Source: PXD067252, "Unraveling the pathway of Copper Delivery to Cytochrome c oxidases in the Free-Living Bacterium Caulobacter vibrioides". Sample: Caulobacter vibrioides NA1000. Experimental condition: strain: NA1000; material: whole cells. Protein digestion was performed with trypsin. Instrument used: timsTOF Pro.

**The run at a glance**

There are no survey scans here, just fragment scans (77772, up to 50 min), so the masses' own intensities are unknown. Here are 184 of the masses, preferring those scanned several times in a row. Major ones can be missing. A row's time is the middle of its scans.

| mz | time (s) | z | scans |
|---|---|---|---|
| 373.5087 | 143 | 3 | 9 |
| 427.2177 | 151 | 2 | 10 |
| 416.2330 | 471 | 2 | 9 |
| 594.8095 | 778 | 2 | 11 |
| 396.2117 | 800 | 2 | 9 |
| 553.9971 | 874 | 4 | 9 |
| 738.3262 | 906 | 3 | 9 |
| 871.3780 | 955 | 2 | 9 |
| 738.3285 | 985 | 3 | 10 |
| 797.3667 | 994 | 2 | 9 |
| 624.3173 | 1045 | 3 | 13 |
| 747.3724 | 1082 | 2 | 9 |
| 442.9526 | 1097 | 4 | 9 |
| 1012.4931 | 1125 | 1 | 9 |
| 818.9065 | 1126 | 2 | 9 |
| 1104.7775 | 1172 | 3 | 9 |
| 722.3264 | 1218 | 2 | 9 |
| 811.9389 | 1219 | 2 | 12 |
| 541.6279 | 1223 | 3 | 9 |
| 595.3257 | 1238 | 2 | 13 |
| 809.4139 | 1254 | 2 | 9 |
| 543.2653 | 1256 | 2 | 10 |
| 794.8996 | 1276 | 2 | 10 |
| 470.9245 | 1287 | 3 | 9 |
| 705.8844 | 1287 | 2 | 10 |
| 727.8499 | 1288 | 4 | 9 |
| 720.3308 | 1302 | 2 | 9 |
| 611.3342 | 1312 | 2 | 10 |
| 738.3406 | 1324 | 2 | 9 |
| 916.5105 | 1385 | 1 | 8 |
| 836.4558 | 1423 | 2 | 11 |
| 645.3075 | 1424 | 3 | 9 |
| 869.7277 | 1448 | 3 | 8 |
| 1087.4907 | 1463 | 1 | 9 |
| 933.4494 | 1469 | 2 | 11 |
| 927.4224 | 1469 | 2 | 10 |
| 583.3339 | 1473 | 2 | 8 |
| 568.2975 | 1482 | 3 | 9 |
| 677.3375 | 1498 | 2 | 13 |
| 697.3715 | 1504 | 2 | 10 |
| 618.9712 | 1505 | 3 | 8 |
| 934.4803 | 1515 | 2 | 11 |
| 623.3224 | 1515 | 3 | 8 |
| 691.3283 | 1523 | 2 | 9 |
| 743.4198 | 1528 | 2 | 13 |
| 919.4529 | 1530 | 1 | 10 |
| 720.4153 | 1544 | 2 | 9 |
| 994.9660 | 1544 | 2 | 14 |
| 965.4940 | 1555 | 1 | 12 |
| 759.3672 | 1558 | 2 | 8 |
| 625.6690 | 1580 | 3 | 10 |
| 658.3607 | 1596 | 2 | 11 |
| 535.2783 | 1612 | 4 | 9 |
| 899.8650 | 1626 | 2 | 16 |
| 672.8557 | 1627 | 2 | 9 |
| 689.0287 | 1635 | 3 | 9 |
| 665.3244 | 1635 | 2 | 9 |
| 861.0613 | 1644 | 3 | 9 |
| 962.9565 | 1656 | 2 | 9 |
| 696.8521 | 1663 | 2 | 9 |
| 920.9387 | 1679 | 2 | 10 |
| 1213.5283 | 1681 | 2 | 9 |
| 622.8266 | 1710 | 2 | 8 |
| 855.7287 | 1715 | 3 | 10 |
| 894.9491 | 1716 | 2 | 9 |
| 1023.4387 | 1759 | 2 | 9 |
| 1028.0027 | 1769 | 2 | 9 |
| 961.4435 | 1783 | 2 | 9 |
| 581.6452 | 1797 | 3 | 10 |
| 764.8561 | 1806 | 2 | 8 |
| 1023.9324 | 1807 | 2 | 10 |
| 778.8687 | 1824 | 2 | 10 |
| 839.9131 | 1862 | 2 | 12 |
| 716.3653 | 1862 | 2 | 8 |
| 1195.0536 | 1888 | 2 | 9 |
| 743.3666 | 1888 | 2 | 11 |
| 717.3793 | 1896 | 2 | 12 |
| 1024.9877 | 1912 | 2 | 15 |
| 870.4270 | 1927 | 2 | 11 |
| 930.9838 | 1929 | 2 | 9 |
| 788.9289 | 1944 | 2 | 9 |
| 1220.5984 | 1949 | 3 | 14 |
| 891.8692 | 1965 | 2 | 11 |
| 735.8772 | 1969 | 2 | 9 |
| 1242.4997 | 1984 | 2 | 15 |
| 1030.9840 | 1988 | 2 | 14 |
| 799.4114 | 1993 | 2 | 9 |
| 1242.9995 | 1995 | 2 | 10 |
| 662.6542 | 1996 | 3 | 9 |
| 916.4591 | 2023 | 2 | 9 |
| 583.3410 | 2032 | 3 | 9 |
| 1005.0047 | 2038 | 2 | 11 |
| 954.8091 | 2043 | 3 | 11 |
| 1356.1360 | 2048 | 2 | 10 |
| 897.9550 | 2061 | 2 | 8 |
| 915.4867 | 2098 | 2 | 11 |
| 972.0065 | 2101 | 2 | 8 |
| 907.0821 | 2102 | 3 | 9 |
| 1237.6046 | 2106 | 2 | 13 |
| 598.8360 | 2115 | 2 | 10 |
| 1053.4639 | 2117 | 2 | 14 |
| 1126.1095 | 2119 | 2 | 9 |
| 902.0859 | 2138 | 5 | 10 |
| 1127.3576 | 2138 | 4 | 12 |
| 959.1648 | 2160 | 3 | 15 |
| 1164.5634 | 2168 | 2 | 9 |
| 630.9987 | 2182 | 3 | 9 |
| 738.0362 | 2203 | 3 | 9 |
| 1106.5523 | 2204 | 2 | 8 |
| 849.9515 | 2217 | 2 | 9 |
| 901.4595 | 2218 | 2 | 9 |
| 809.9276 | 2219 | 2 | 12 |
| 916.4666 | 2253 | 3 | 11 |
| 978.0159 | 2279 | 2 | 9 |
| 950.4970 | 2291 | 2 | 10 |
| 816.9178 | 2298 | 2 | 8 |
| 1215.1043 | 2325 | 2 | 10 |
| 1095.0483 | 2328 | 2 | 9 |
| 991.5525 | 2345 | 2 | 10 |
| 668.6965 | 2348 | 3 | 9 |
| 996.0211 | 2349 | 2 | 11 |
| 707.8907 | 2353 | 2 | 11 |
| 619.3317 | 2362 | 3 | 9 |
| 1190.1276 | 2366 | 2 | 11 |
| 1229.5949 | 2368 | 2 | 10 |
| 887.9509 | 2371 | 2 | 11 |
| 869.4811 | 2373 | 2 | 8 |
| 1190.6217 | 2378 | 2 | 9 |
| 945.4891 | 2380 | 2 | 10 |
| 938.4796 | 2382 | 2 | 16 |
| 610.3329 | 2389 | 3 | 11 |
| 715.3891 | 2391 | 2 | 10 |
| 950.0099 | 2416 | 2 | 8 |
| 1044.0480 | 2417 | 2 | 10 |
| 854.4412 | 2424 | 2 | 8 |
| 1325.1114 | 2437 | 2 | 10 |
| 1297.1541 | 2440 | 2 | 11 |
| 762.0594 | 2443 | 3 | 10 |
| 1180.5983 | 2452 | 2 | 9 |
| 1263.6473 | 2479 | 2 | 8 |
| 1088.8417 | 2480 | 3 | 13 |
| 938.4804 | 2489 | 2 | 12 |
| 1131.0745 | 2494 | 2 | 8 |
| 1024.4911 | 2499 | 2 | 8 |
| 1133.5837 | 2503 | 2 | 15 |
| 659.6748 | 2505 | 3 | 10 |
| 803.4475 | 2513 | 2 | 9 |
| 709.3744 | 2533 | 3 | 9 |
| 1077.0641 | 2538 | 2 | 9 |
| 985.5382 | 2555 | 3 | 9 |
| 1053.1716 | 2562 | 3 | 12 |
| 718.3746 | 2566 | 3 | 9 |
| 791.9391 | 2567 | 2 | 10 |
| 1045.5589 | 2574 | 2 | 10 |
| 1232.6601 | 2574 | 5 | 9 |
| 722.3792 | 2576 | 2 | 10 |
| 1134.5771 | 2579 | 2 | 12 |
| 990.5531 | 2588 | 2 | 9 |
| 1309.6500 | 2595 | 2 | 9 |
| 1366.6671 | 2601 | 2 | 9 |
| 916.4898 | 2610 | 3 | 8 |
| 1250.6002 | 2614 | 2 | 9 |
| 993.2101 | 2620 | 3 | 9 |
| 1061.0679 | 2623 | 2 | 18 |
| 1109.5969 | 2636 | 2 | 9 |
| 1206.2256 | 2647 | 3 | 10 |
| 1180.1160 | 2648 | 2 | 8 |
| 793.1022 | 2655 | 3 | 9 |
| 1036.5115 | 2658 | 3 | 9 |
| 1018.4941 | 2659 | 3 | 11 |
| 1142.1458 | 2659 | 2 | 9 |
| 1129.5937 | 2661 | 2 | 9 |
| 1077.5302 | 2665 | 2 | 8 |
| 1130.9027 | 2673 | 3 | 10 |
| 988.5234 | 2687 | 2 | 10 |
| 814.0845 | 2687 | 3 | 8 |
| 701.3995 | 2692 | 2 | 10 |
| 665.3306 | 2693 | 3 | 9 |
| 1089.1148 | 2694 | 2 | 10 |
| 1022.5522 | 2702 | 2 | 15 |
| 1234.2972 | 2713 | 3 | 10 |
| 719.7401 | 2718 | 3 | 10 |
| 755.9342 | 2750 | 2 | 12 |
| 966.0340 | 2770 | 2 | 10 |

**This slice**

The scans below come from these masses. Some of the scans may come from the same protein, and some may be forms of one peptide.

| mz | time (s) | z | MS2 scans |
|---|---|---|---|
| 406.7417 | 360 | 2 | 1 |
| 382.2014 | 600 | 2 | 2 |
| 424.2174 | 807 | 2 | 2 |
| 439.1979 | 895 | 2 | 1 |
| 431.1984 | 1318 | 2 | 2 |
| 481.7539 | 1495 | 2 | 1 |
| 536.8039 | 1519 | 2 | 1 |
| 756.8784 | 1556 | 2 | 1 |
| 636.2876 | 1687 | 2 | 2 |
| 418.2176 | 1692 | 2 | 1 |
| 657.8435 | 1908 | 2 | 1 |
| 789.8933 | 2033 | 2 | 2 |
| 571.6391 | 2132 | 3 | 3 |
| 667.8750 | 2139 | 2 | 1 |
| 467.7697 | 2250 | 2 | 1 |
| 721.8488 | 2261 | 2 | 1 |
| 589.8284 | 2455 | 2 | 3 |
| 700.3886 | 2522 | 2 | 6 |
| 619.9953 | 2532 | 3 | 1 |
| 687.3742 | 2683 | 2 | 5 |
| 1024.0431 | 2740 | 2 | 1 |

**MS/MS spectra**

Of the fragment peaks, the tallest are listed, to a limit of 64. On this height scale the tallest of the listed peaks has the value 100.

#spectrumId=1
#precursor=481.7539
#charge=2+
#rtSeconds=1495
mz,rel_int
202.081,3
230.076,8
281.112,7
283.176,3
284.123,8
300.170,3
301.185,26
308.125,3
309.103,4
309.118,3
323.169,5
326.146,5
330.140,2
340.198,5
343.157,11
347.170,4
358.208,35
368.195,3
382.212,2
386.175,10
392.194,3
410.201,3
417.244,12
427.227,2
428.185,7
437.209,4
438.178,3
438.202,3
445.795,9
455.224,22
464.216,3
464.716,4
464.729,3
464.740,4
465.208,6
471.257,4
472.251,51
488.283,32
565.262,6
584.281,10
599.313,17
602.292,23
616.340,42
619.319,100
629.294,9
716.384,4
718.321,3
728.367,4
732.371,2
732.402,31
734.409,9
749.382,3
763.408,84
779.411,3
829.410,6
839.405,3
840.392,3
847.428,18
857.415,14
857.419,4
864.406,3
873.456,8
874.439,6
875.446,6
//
Peptide candidates:
* AQFQALER | 0.98
Fragment annotation: b3-NH3 (330.140); b3 (347.170); y6 2+ (382.212); y3 (417.244); y4-NH3 (471.257); y4 (488.283); y5-NH3 (599.313); y5 (616.340); y6 (763.408); y7-H2O (873.456); y7-NH3 (874.439); y7-NH3 iso1 (875.446)
Probable second peptide in the scan: NDIFNGPGK [z=2] - b2 (230.076); y3 (301.185); y4 (358.208); y5 (472.251); y6 (619.319); y7 (732.402); y8 (847.428)

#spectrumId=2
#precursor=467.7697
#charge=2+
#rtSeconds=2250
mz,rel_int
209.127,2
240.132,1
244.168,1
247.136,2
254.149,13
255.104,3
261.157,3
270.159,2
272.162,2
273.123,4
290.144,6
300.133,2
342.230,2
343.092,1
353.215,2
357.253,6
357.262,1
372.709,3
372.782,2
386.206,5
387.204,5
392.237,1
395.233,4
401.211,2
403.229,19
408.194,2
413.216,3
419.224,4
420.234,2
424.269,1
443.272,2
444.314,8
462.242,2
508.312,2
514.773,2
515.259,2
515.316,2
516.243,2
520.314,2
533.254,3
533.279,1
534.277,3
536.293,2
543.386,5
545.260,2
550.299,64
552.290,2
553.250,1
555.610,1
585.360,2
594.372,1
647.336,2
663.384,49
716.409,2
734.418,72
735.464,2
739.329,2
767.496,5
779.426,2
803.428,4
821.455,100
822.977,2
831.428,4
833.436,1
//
Peptide candidates:
* LSALFLDR | 0.99
Fragment annotation: a3 (244.168); b3-H2O (254.149); b3 (272.162); y2-NH3 (273.123); y2 (290.144); y3-NH3 (386.206); y3 (403.229); y4-NH3 (533.279); y4 (550.299); y5 (663.384); y6-H2O (716.409); y6 (734.418); y7-H2O (803.428); y7 (821.455)

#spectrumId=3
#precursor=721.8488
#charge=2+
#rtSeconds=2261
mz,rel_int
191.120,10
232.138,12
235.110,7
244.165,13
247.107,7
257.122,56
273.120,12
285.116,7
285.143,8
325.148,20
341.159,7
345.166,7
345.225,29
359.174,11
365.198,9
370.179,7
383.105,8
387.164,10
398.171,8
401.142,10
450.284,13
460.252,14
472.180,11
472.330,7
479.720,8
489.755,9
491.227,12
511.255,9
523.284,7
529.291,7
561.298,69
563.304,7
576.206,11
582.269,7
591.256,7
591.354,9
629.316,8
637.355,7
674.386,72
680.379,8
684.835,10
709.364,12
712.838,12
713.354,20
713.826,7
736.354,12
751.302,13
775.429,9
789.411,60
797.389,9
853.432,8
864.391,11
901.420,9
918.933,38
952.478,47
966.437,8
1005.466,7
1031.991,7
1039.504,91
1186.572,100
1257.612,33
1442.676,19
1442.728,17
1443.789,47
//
Peptide candidates:
* GQAFSYDLTDIGR | 0.99
Fragment annotation: y2 (232.138); FS internal (235.110); b3 (257.122); y3 (345.225); b4-NH3 (387.164); FSY internal (398.171); y4 (460.252); b5 (491.227); y9-H2O 2+ (511.255); y5 (561.298); y11 2+ (629.316); y6 (674.386); y12-NH3 2+ (684.835); precursor-H2O 2+ (712.838); b7-H2O (751.302); y7 (789.411); b8-H2O (864.391); y8 (952.478); b9-NH3 (966.437); y9 (1039.504); y10 (1186.572); y11 (1257.612)

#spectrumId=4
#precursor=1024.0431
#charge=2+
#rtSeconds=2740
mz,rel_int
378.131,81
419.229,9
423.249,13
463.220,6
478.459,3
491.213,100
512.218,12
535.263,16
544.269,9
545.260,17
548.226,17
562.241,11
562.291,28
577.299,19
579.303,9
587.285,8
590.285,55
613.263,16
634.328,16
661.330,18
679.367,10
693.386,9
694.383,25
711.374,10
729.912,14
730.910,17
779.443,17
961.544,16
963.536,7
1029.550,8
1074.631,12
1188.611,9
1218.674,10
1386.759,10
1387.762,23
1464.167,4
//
Peptide candidates:
* DFDLVAPAGSITALVGTSGAGK | 0.90
Fragment annotation: b3 (378.131); y5 (419.229); a4 (463.220); b4 (491.213); a5 (562.291); y7 (577.299); b5 (590.285); b6 (661.330); y11 (961.544); y12 (1074.631); y14 (1218.674); y16 (1386.759)

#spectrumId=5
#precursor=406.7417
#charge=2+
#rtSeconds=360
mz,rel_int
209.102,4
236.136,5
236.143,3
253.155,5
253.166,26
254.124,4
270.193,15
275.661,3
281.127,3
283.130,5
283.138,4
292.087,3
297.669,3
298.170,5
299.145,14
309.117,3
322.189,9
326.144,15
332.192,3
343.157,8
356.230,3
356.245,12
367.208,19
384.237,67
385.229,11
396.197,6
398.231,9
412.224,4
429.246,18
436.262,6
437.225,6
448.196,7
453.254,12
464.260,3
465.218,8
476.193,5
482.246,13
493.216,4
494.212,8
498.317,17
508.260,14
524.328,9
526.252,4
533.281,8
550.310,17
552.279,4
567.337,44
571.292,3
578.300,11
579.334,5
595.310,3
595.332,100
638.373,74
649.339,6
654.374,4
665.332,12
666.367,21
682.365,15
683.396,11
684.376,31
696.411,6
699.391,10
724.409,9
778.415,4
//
Peptide candidates:
* IRNPNAK | 0.99
Fragment annotation: b2-NH3 (253.166); b2 (270.193); PNA internal (283.138); b5 2+ (298.170); NPN internal (326.144); y3 (332.192); a3 (356.245); b3-NH3 (367.208); b3 (384.237); precursor-NH3 2+ (398.231); y4-NH3 (412.224); y4 (429.246); b4-NH3 (464.260); RNPN internal (482.246); a5 (567.337); b5-NH3 (578.300); b5 (595.332); a6 (638.373); b6-NH3 (649.339); b6 (666.367); y6-NH3 (682.365); y6 (699.391)

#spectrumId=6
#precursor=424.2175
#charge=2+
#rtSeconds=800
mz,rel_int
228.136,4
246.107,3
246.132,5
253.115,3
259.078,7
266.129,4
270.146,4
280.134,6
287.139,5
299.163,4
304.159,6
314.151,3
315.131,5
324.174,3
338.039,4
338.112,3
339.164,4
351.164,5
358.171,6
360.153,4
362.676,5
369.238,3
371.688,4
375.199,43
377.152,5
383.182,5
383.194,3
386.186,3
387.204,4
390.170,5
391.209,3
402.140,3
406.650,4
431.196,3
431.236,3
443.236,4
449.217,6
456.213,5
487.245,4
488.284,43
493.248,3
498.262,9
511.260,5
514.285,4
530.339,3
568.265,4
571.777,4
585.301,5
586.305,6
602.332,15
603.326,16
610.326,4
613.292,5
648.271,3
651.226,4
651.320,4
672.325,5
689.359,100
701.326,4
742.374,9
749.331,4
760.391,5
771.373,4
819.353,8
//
Peptide candidates:
* SASNLAER | 0.99
Fragment annotation: NL internal (228.136); b3 (246.107); y2-NH3 (287.139); y2 (304.159); y3-NH3 (358.171); b4 (360.153); y7-H2O 2+ (371.688); y3 (375.199); b5-NH3 (456.213); y4 (488.284); y5-NH3 (585.301); y5 (602.332); y6-NH3 (672.325); y6 (689.359); y7-H2O (742.374); y7 (760.391)

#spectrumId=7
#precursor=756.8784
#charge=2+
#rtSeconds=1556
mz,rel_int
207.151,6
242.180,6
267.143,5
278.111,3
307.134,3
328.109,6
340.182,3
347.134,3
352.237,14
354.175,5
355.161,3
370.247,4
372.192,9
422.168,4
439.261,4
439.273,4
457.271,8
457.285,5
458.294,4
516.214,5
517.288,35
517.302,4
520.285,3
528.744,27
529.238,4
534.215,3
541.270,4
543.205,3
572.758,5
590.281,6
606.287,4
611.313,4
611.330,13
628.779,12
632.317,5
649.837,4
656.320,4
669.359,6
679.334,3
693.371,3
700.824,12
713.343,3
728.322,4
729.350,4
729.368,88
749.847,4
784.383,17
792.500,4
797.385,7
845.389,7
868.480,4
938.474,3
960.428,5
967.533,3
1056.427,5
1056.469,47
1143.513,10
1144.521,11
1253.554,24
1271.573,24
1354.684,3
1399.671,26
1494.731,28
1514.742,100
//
Peptide candidates:
* LKQSPDDPDGWVR | 0.99
Fragment annotation: b3-H2O (352.237); b3 (370.247); b4-H2O (439.261); b4 (457.271); y4 (517.288); y9 2+ (528.744); y5 (632.317); b6 (669.359); y6 (729.368); b7 (784.383); y9 (1056.469); y10 (1143.513); y10 iso1 (1144.521); y11-H2O (1253.554); y11 (1271.573); y12 (1399.671)

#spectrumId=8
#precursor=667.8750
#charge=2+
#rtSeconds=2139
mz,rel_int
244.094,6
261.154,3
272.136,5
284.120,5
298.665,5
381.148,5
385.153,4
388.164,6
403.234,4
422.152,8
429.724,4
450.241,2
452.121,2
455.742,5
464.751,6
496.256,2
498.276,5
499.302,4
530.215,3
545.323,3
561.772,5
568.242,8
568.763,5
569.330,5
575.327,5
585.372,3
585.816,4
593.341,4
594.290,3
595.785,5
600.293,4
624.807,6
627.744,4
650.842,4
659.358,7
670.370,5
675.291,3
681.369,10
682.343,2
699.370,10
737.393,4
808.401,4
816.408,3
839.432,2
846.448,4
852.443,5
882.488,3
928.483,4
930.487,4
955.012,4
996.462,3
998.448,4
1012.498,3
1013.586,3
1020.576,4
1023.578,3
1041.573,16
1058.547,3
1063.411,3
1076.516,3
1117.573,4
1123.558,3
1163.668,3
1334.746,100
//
Peptide candidates:
* RDAALATASALFK | 0.90
Fragment annotation: b2 (272.136); b10-H2O 2+ (455.742); b10 2+ (464.751); b12-H2O 2+ (585.816); precursor-NH3 2+ (659.358); b7-H2O (681.369); b7-NH3 (682.343); b7 (699.370); b9-H2O (839.432); b10 (928.483); b11 (1041.573); precursor (1334.746)

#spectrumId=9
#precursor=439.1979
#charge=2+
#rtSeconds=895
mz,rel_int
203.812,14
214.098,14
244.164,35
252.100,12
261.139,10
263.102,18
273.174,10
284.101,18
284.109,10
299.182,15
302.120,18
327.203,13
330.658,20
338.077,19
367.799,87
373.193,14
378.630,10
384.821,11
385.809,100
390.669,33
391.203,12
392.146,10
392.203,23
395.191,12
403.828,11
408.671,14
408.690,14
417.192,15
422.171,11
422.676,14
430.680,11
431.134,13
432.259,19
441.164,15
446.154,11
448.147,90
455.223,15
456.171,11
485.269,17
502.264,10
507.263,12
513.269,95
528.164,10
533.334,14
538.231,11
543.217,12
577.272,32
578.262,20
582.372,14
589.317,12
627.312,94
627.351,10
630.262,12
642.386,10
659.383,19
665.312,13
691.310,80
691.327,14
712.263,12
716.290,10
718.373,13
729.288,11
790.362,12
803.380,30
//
Peptide candidates:
* WNGEM(+15.99)PK | 0.90
Fragment annotation: y2 (244.164); b2-NH3 (284.101); y3-CH4SO (327.203); y3-H2O (373.193); y3 (391.203); precursor-NH3 2+ (430.680); y5-CH4SO (513.269); y5 (577.272); y6-CH4SO (627.312); y6 (691.310)

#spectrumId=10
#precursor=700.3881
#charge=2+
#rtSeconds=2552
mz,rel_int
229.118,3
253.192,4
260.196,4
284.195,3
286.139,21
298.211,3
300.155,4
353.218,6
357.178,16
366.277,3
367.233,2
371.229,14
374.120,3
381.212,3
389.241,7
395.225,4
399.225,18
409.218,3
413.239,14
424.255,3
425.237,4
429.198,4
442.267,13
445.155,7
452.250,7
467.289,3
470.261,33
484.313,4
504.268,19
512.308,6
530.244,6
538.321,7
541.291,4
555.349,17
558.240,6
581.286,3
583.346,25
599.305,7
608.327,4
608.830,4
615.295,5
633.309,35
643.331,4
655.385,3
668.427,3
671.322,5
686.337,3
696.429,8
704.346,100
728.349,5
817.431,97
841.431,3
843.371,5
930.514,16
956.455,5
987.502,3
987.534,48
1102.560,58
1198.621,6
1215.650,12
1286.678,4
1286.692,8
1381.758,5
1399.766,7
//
Peptide candidates:
* LALDGLLAEDELK | 0.70
* LAIDGLLAEDELK | 0.30
The sequence fits with Ile and with Leu.
Fragment annotation for the leading candidate: LD internal (229.118); y2 (260.196); GLL internal (284.195); LDG internal (286.139); b3 (298.211); ALD internal (300.155); ALDG internal (357.178); y3-H2O (371.229); EDE internal (374.120); y3 (389.241); b4-H2O (395.225); LDGL internal (399.225); y7 2+ (409.218); b4 (413.239); LAED internal (429.198); a5 (442.267); AEDE internal (445.155); b5-H2O (452.250); b5 (470.261); y4 (504.268); a6 (555.349); b6 (583.346); y11 2+ (608.327); y11 2+ iso1 (608.830); y5-H2O (615.295); y5 (633.309); y6-H2O (686.337); b7 (696.429); y6 (704.346); y7 (817.431); y8 (930.514); y9 (987.534); y10 (1102.560); y11-NH3 (1198.621); y11 (1215.650); y12 (1286.678); precursor (1399.766)

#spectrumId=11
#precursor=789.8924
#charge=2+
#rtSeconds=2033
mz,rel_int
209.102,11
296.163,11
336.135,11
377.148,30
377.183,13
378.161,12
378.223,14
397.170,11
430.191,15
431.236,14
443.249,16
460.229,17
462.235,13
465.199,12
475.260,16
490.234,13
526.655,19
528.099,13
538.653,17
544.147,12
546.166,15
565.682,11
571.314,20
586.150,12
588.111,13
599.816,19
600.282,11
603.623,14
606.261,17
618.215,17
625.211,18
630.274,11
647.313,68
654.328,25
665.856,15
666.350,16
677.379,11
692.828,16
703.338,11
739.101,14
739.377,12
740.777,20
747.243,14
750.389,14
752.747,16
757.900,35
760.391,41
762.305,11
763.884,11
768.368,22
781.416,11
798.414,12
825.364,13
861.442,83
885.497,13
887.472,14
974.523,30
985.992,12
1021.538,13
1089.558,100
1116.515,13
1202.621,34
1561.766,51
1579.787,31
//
Peptide candidates:
* M(+15.99)TQIDLTLSENAAR | 0.65
* M(+15.99)TQLDLTLSENAAR | 0.35
The sequence fits with Ile and with Leu.
Fragment annotation for the leading candidate: b3 (377.148); y4 (431.236); IDLT internal (443.249); a4 (462.235); b4 (490.234); y6-NH3 (630.274); y6 (647.313); y12 2+ (665.856); y7 (760.391); y8 (861.442); y9 (974.523); y10 (1089.558); y11 (1202.621)

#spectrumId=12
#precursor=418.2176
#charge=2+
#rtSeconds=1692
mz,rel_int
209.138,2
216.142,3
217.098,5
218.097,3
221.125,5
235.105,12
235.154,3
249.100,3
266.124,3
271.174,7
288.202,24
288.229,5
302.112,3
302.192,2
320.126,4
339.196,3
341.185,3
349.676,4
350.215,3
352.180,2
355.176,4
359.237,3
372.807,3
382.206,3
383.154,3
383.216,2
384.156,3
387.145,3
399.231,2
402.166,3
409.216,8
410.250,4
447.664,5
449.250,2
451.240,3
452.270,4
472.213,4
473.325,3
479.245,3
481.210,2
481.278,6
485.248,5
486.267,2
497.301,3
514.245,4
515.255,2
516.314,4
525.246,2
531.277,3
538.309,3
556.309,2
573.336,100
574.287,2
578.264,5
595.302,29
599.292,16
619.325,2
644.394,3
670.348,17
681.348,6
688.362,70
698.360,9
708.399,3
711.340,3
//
Peptide candidates:
* FDGVEIR | 0.95
Fragment annotation: a2 (235.105); y2-NH3 (271.174); y2 (288.202); b3-H2O (302.112); b3 (320.126); y3-H2O (399.231); precursor-H2O 2+ (409.216); y4 (516.314); y5-NH3 (556.309); y5 (573.336); y6-H2O (670.348); y6 (688.362)

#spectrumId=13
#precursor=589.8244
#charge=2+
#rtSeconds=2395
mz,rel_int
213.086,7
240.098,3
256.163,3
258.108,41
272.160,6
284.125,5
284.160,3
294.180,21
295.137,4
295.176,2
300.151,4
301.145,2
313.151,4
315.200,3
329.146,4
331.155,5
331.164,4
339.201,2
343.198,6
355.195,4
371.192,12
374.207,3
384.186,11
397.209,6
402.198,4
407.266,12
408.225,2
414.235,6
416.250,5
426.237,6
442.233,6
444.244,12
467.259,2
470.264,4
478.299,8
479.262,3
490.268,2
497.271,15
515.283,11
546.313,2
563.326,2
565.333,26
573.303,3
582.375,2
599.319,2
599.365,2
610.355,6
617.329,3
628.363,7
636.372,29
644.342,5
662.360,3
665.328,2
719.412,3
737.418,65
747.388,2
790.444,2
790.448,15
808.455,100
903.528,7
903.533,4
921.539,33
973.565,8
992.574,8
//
Peptide candidates:
* DAALATASALFK | 0.99
Fragment annotation: b3-H2O (240.098); AAL internal (256.163); b3 (258.108); SAL internal (272.160); y2 (294.180); a4 (343.198); b4 (371.192); y3 (407.266); a5 (414.235); b5 (442.233); y4 (478.299); y5 (565.333); y6 (636.372); y7-H2O (719.412); y7 (737.418); y8-H2O (790.444); y8 (808.455); y9-H2O (903.528); y9 (921.539); y10 (992.574)

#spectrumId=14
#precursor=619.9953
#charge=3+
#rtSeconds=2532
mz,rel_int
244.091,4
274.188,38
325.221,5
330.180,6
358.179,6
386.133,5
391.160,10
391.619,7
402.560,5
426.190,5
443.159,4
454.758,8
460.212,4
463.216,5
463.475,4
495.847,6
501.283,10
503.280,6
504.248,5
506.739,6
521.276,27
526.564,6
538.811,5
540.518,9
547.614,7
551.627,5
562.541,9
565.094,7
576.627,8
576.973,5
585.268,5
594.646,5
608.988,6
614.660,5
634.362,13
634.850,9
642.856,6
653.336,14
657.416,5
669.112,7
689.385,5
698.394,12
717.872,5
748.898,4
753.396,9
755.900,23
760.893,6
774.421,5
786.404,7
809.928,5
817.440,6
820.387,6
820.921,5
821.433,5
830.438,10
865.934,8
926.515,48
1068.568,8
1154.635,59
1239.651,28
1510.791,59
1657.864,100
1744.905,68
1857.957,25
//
Peptide candidates:
* LSFDQLLDGPIRNDVR | 0.90
Fragment annotation: DQ internal (244.091); y2 (274.188); y5 2+ (330.180); FDQ internal (391.160); y8-H2O 2+ (454.758); b4 (463.216); FDQL internal (504.248); y9 2+ (521.276); y11 2+ (634.362); y12-H2O 2+ (689.385); y12 2+ (698.394); y13 2+ (755.900); b7 (817.440); y14-NH3 2+ (820.921); y8 (926.515); y10 (1154.635); y13 (1510.791); y14 (1657.864); y15 (1744.905)

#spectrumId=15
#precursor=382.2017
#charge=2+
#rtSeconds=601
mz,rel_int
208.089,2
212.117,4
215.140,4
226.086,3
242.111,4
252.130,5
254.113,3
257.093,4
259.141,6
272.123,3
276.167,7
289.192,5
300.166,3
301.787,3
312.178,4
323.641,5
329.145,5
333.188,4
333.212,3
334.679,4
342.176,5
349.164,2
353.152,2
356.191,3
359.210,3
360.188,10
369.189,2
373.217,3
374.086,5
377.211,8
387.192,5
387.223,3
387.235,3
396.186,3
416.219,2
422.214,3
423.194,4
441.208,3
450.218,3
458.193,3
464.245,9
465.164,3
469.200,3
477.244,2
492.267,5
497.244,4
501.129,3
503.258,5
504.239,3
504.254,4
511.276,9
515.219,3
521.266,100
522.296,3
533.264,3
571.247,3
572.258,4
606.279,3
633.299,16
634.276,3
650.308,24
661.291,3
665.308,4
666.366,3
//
Peptide candidates:
* LEGSTTR | 0.99
Fragment annotation: a2 (215.140); y5-H2O 2+ (252.130); y2-NH3 (259.141); y2 (276.167); y3-NH3 (360.188); y3 (377.211); b4 (387.192); y4 (464.245); y5-H2O (503.258); y5-NH3 (504.239); y5 (521.266); y6 (650.308)

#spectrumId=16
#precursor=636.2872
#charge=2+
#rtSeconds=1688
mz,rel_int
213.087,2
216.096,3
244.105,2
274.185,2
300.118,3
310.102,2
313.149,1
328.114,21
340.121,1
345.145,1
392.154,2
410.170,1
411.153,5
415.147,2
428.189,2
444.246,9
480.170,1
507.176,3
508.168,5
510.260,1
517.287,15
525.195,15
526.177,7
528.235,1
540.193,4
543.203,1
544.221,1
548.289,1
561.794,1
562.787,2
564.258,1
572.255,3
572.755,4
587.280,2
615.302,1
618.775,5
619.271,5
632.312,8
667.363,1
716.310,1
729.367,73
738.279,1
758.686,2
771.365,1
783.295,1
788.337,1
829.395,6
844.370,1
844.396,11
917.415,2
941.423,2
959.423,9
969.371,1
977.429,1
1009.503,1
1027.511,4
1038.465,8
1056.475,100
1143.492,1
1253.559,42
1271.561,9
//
Relative to scan 7, the neutral mass is about 241.18 Da lighter. Recurring here: that scan's y4, y5, y6, y9 and y10. Shifted by that mass: scan 7's b7 to 543.203 (b5 here).
Peptide candidates:
* QSPDDPDGWVR | 0.99
Fragment annotation: PD internal (213.087); b2 (216.096); GW internal (244.105); y2 (274.185); SPD internal (300.118); b3 (313.149); PDD internal (328.114); b4-H2O (410.170); b4-NH3 (411.153); SPDD internal (415.147); y4 (517.287); b5-H2O (525.195); b5-NH3 (526.177); PDDPD internal (540.193); b5 (543.203); y10 2+ (572.255); y10 2+ iso1 (572.755); y5 (632.312); y6 (729.367); y7 (844.396); y8-H2O (941.423); y8 (959.423); y9-H2O (1038.465); y9 (1056.475); y10 (1143.492); precursor (1271.561)

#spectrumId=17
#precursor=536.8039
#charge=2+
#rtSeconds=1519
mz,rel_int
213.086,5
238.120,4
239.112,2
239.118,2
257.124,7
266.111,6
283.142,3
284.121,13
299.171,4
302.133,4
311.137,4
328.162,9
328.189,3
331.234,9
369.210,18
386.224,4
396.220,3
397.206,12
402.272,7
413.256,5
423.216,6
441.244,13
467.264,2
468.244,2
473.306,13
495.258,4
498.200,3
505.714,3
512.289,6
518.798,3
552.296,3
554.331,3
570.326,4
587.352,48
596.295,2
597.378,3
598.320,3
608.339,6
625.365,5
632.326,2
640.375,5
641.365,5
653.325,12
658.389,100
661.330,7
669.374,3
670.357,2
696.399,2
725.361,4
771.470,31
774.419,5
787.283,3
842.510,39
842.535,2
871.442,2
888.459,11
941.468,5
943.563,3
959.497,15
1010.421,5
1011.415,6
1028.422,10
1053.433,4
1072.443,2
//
Peptide candidates:
* ETALANAAIAK | 0.99
Fragment annotation: b2-H2O (213.086); ANA internal (257.124); b3-H2O (284.121); b3 (302.133); ANAA internal (328.162); y3 (331.234); b4-H2O (397.206); y4 (402.272); b5-H2O (468.244); y5 (473.306); y6-NH3 (570.326); y6 (587.352); y7-NH3 (641.365); b7-H2O (653.325); y7 (658.389); y8 (771.470); y9 (842.510); y10 (943.563)
Probable second peptide in the scan: IANLTEHFK [z=2] - b3 (299.171); y5 (661.330); y6 (774.419); y7 (888.459); y8 (959.497)

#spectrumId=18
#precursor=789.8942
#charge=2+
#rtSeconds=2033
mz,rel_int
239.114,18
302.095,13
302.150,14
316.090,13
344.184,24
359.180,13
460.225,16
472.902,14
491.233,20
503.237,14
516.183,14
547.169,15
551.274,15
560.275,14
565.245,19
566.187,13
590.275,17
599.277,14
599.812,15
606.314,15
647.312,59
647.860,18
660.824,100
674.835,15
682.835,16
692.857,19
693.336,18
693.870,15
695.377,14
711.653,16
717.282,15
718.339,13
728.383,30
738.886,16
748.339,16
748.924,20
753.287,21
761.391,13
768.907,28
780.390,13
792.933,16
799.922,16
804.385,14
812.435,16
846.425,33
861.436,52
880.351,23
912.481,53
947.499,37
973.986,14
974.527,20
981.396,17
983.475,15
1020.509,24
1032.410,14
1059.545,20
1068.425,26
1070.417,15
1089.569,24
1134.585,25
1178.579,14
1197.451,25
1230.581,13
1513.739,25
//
Peptide candidates:
* M(+15.99)TQIDLTLSENAAR | 0.60
* M(+15.99)TQLDLTLSENAAR | 0.30
The sequence fits with Ile and with Leu.
Fragment annotation for the leading candidate: y5 (560.275); y6 (647.312); b6 (718.339); y8 (861.436); y9 (974.527); y10 (1089.569)

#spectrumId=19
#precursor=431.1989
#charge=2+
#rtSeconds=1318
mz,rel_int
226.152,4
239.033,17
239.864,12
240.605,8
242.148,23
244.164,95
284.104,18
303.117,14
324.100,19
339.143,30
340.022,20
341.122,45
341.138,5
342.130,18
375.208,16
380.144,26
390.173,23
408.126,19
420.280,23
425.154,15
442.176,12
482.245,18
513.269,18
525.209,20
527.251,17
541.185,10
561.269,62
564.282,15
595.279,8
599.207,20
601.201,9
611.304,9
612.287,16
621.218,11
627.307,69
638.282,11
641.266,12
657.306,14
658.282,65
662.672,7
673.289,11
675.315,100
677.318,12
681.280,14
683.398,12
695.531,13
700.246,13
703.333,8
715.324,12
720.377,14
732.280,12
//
Against scan 9, the neutral mass is about 16.00 Da lighter. The peaks in common include that scan's y2. Shifted by that mass: scan 9's y3 to 375.208, y5 to 561.269, y6 to 675.315.
Peptide candidates:
* WNGEMPK | 0.98
Fragment annotation: y2 (244.164); b2-NH3 (284.104); b3-NH3 (341.122); y3 (375.208); y5 (561.269); b5-NH3 (601.201); y6-H2O (657.306); y6-NH3 (658.282); y6 (675.315)

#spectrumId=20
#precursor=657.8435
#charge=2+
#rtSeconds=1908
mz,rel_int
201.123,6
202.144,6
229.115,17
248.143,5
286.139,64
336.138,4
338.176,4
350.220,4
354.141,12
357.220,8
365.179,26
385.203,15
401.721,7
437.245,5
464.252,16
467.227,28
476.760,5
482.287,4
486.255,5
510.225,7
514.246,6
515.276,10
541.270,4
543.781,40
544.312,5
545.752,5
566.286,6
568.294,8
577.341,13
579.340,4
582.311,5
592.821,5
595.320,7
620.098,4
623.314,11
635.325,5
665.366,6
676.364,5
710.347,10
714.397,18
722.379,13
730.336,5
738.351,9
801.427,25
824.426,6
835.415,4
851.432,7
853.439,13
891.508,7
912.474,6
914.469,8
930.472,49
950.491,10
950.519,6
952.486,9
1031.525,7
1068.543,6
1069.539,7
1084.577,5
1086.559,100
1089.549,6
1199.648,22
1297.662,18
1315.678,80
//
Peptide candidates:
* DLGVESHLVMSK | 0.99
Fragment annotation: a2 (201.123); b2 (229.115); b3 (286.139); HLV internal (350.220); ESH internal (354.141); y3 (365.179); b4 (385.203); y4 (464.252); ESHL internal (467.227); a5 (486.255); b5 (514.246); y9 2+ (515.276); b10 2+ (541.270); y10 2+ (543.781); y5 (577.341); a7 (710.347); y6 (714.397); b7 (738.351); y7 (801.427); b8 (851.432); y8-H2O (912.474); y8 (930.472); b9 (950.491); y10-H2O (1068.543); y10-NH3 (1069.539); y10 (1086.559); y11 (1199.648)

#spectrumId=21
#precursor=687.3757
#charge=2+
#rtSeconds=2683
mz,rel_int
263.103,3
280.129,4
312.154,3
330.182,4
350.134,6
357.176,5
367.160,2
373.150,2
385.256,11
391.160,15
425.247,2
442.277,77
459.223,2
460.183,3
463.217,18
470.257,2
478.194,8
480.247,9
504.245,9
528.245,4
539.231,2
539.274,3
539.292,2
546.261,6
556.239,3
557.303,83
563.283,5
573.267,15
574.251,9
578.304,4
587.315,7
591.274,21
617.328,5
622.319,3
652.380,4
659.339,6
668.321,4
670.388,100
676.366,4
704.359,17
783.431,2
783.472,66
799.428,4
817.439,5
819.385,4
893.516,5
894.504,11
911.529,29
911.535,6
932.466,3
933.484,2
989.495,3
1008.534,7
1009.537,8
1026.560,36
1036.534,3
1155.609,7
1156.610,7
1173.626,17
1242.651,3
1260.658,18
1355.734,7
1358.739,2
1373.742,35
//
Compared with scan 14, the neutral mass is about 484.23 Da lighter. The peaks in common include scan 14's b4 and b7. Moved by the same mass: scan 14's y8 to 442.277 (y4 here), y13 to 1026.560 (y9 here), y14 to 1173.626 (y10 here), y15 to 1260.658 (y11 here).
Peptide candidates:
* LSFDQLLDGPIR | 0.99
Fragment annotation: FD internal (263.103); b3-H2O (330.182); SFD internal (350.134); DQL internal (357.176); y3 (385.256); FDQ internal (391.160); y4-NH3 (425.247); y4 (442.277); b4 (463.217); DQLL internal (470.257); SFDQ internal (478.194); FDQL internal (504.245); y5-H2O (539.292); y5 (557.303); a5 (563.283); b5-H2O (573.267); b5-NH3 (574.251); y10 2+ (587.315); b5 (591.274); y11-NH3 2+ (622.319); y6-H2O (652.380); y6 (670.388); a6 (676.366); b6 (704.359); y7 (783.472); b7-H2O (799.428); b7 (817.439); y8-H2O (893.516); y8-NH3 (894.504); y8 (911.529); b8 (932.466); b9 (989.495); y9-NH3 (1009.537); y9 (1026.560); y10-H2O (1155.609); y10-H2O iso1 (1156.610); y10 (1173.626); y11-H2O (1242.651); y11 (1260.658); precursor (1373.742)

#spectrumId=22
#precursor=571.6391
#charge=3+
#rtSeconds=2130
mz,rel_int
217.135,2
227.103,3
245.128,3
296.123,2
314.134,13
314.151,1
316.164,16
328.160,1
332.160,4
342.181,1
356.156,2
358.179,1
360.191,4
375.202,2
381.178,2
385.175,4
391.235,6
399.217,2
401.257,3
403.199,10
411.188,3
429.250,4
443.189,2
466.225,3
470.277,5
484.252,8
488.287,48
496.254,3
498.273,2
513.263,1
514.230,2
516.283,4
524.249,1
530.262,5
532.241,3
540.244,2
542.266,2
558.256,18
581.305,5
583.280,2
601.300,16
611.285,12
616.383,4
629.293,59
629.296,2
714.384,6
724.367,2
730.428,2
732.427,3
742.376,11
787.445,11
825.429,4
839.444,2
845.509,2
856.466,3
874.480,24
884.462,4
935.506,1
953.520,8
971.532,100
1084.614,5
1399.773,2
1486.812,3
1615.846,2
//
Peptide candidates:
* PESPFAIPSGNKPPFK | 0.99
Fragment annotation: PF-CO internal (217.135); b2 (227.103); PF internal (245.128); b3-H2O (296.123); b3 (314.134); SPF-H2O internal (314.151); PFA internal (316.164); SPF internal (332.160); PPF internal (342.181); PSGN internal (356.156); y3 (391.235); SPFA internal (403.199); b4 (411.188); PFAI internal (429.250); y4-H2O (470.277); PSGNK internal (484.252); y4 (488.287); a5 (530.262); b5-H2O (540.244); b5 (558.256); PSGNKP internal (581.305); a6 (601.300); b6-H2O (611.285); y5 (616.383); b6 (629.293); a7 (714.384); b7-H2O (724.367); y6 (730.428); b7 (742.376); y7 (787.445); y8-H2O (856.466); y8 (874.480); y9-H2O (953.520); y9 (971.532); y10 (1084.614); y13 (1399.773); y14 (1486.812); y15 (1615.846)

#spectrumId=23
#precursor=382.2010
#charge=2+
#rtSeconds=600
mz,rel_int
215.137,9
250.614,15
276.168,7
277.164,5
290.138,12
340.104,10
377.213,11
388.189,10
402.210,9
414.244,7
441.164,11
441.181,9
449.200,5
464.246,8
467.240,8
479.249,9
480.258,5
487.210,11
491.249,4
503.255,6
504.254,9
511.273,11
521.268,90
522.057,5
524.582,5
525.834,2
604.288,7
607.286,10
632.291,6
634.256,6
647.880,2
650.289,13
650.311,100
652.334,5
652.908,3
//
Same precursor as scan 15 and at about the same time. Recurring here: scan 15's y2, y3, y4, y5 and y6.
Peptide candidates:
* LEGSTTR | 0.99
Fragment annotation: a2 (215.137); y2 (276.168); y3 (377.213); y4 (464.246); y5-H2O (503.255); y5 (521.268); y6 (650.311)

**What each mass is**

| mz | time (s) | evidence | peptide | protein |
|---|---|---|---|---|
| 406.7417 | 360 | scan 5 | IRNPNAK | HesB protein family (A0A0H3C9R3) |
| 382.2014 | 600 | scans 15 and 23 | LEGSTTR | Conserved hypothetical membrane protein (A0A0H3C6E7) |
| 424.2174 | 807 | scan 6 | SASNLAER | cydD |
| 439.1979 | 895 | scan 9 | WNGEM(+15.99)PK | Stomatin/prohibitin-related protein (A0A0H3CA87) |
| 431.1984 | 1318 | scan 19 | WNGEMPK | Stomatin/prohibitin-related protein (A0A0H3CA87) |
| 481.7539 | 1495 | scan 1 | AQFQALER | cydD |
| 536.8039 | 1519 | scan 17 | ETALANAAIAK | Stomatin/prohibitin-related protein (A0A0H3CA87) |
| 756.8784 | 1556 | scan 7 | LKQSPDDPDGWVR | Cytochrome c-type biogenesis protein ccmI (A0A0H3CBP2) |
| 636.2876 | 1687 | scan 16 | QSPDDPDGWVR | Cytochrome c-type biogenesis protein ccmI (A0A0H3CBP2) |
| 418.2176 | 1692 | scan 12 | FDGVEIR | cydD |
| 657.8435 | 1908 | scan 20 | DLGVESHLVMSK | ubiX |
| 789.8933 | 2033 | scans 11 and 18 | M(+15.99)TQIDLTLSENAAR (I or L uncertain) | HesB protein family (A0A0H3C9R3) |
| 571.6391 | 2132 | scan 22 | PESPFAIPSGNKPPFK | Stomatin/prohibitin-related protein (A0A0H3CA87) |
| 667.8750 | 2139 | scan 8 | RDAALATASALFK | Cytochrome c-type biogenesis protein ccmI (A0A0H3CBP2) |
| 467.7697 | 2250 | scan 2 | LSALFLDR | cydD |
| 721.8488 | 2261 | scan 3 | GQAFSYDLTDIGR | Tetratricopeptide repeat family protein (A0A0H3CBU7) |
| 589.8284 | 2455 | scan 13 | DAALATASALFK | Cytochrome c-type biogenesis protein ccmI (A0A0H3CBP2) |
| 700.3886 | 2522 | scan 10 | LALDGLLAEDELK (I or L uncertain) | Cytochrome c-type biogenesis protein ccmI (A0A0H3CBP2) |
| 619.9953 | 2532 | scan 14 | LSFDQLLDGPIRNDVR | Stomatin/prohibitin-related protein (A0A0H3CA87) |
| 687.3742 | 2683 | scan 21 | LSFDQLLDGPIR | Stomatin/prohibitin-related protein (A0A0H3CA87) |
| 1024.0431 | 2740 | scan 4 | DFDLVAPAGSITALVGTSGAGK | cydD |

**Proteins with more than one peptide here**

- Scans 1, 2, 4, 6 and 12: 5 peptides of ABC transporter, ATP-binding protein cydD (cydD, A0A0H3C5L2). These scans cover residues 192-207, 230-237, 345-351 and 362-383 of its 546 residues.
- Scans 5, 11 and 18: 2 peptides of HesB protein family (CCNA_02088, A0A0H3C9R3). These scans cover residues 1-14 and 93-99 of its 110 residues.
- Scans 7, 8, 10, 13 and 16: 5 peptides of Cytochrome c-type biogenesis protein ccmI (CCNA_02850, A0A0H3CBP2). These scans cover residues 49-61, 308-320 and 334-346 of its 370 residues.
- Scans 9, 14, 17, 19, 21 and 22: 5 peptides of Stomatin/prohibitin-related protein (CCNA_02619, A0A0H3CA87). These scans cover residues 2-17, 147-162, 243-253 and 283-289 of its 301 residues.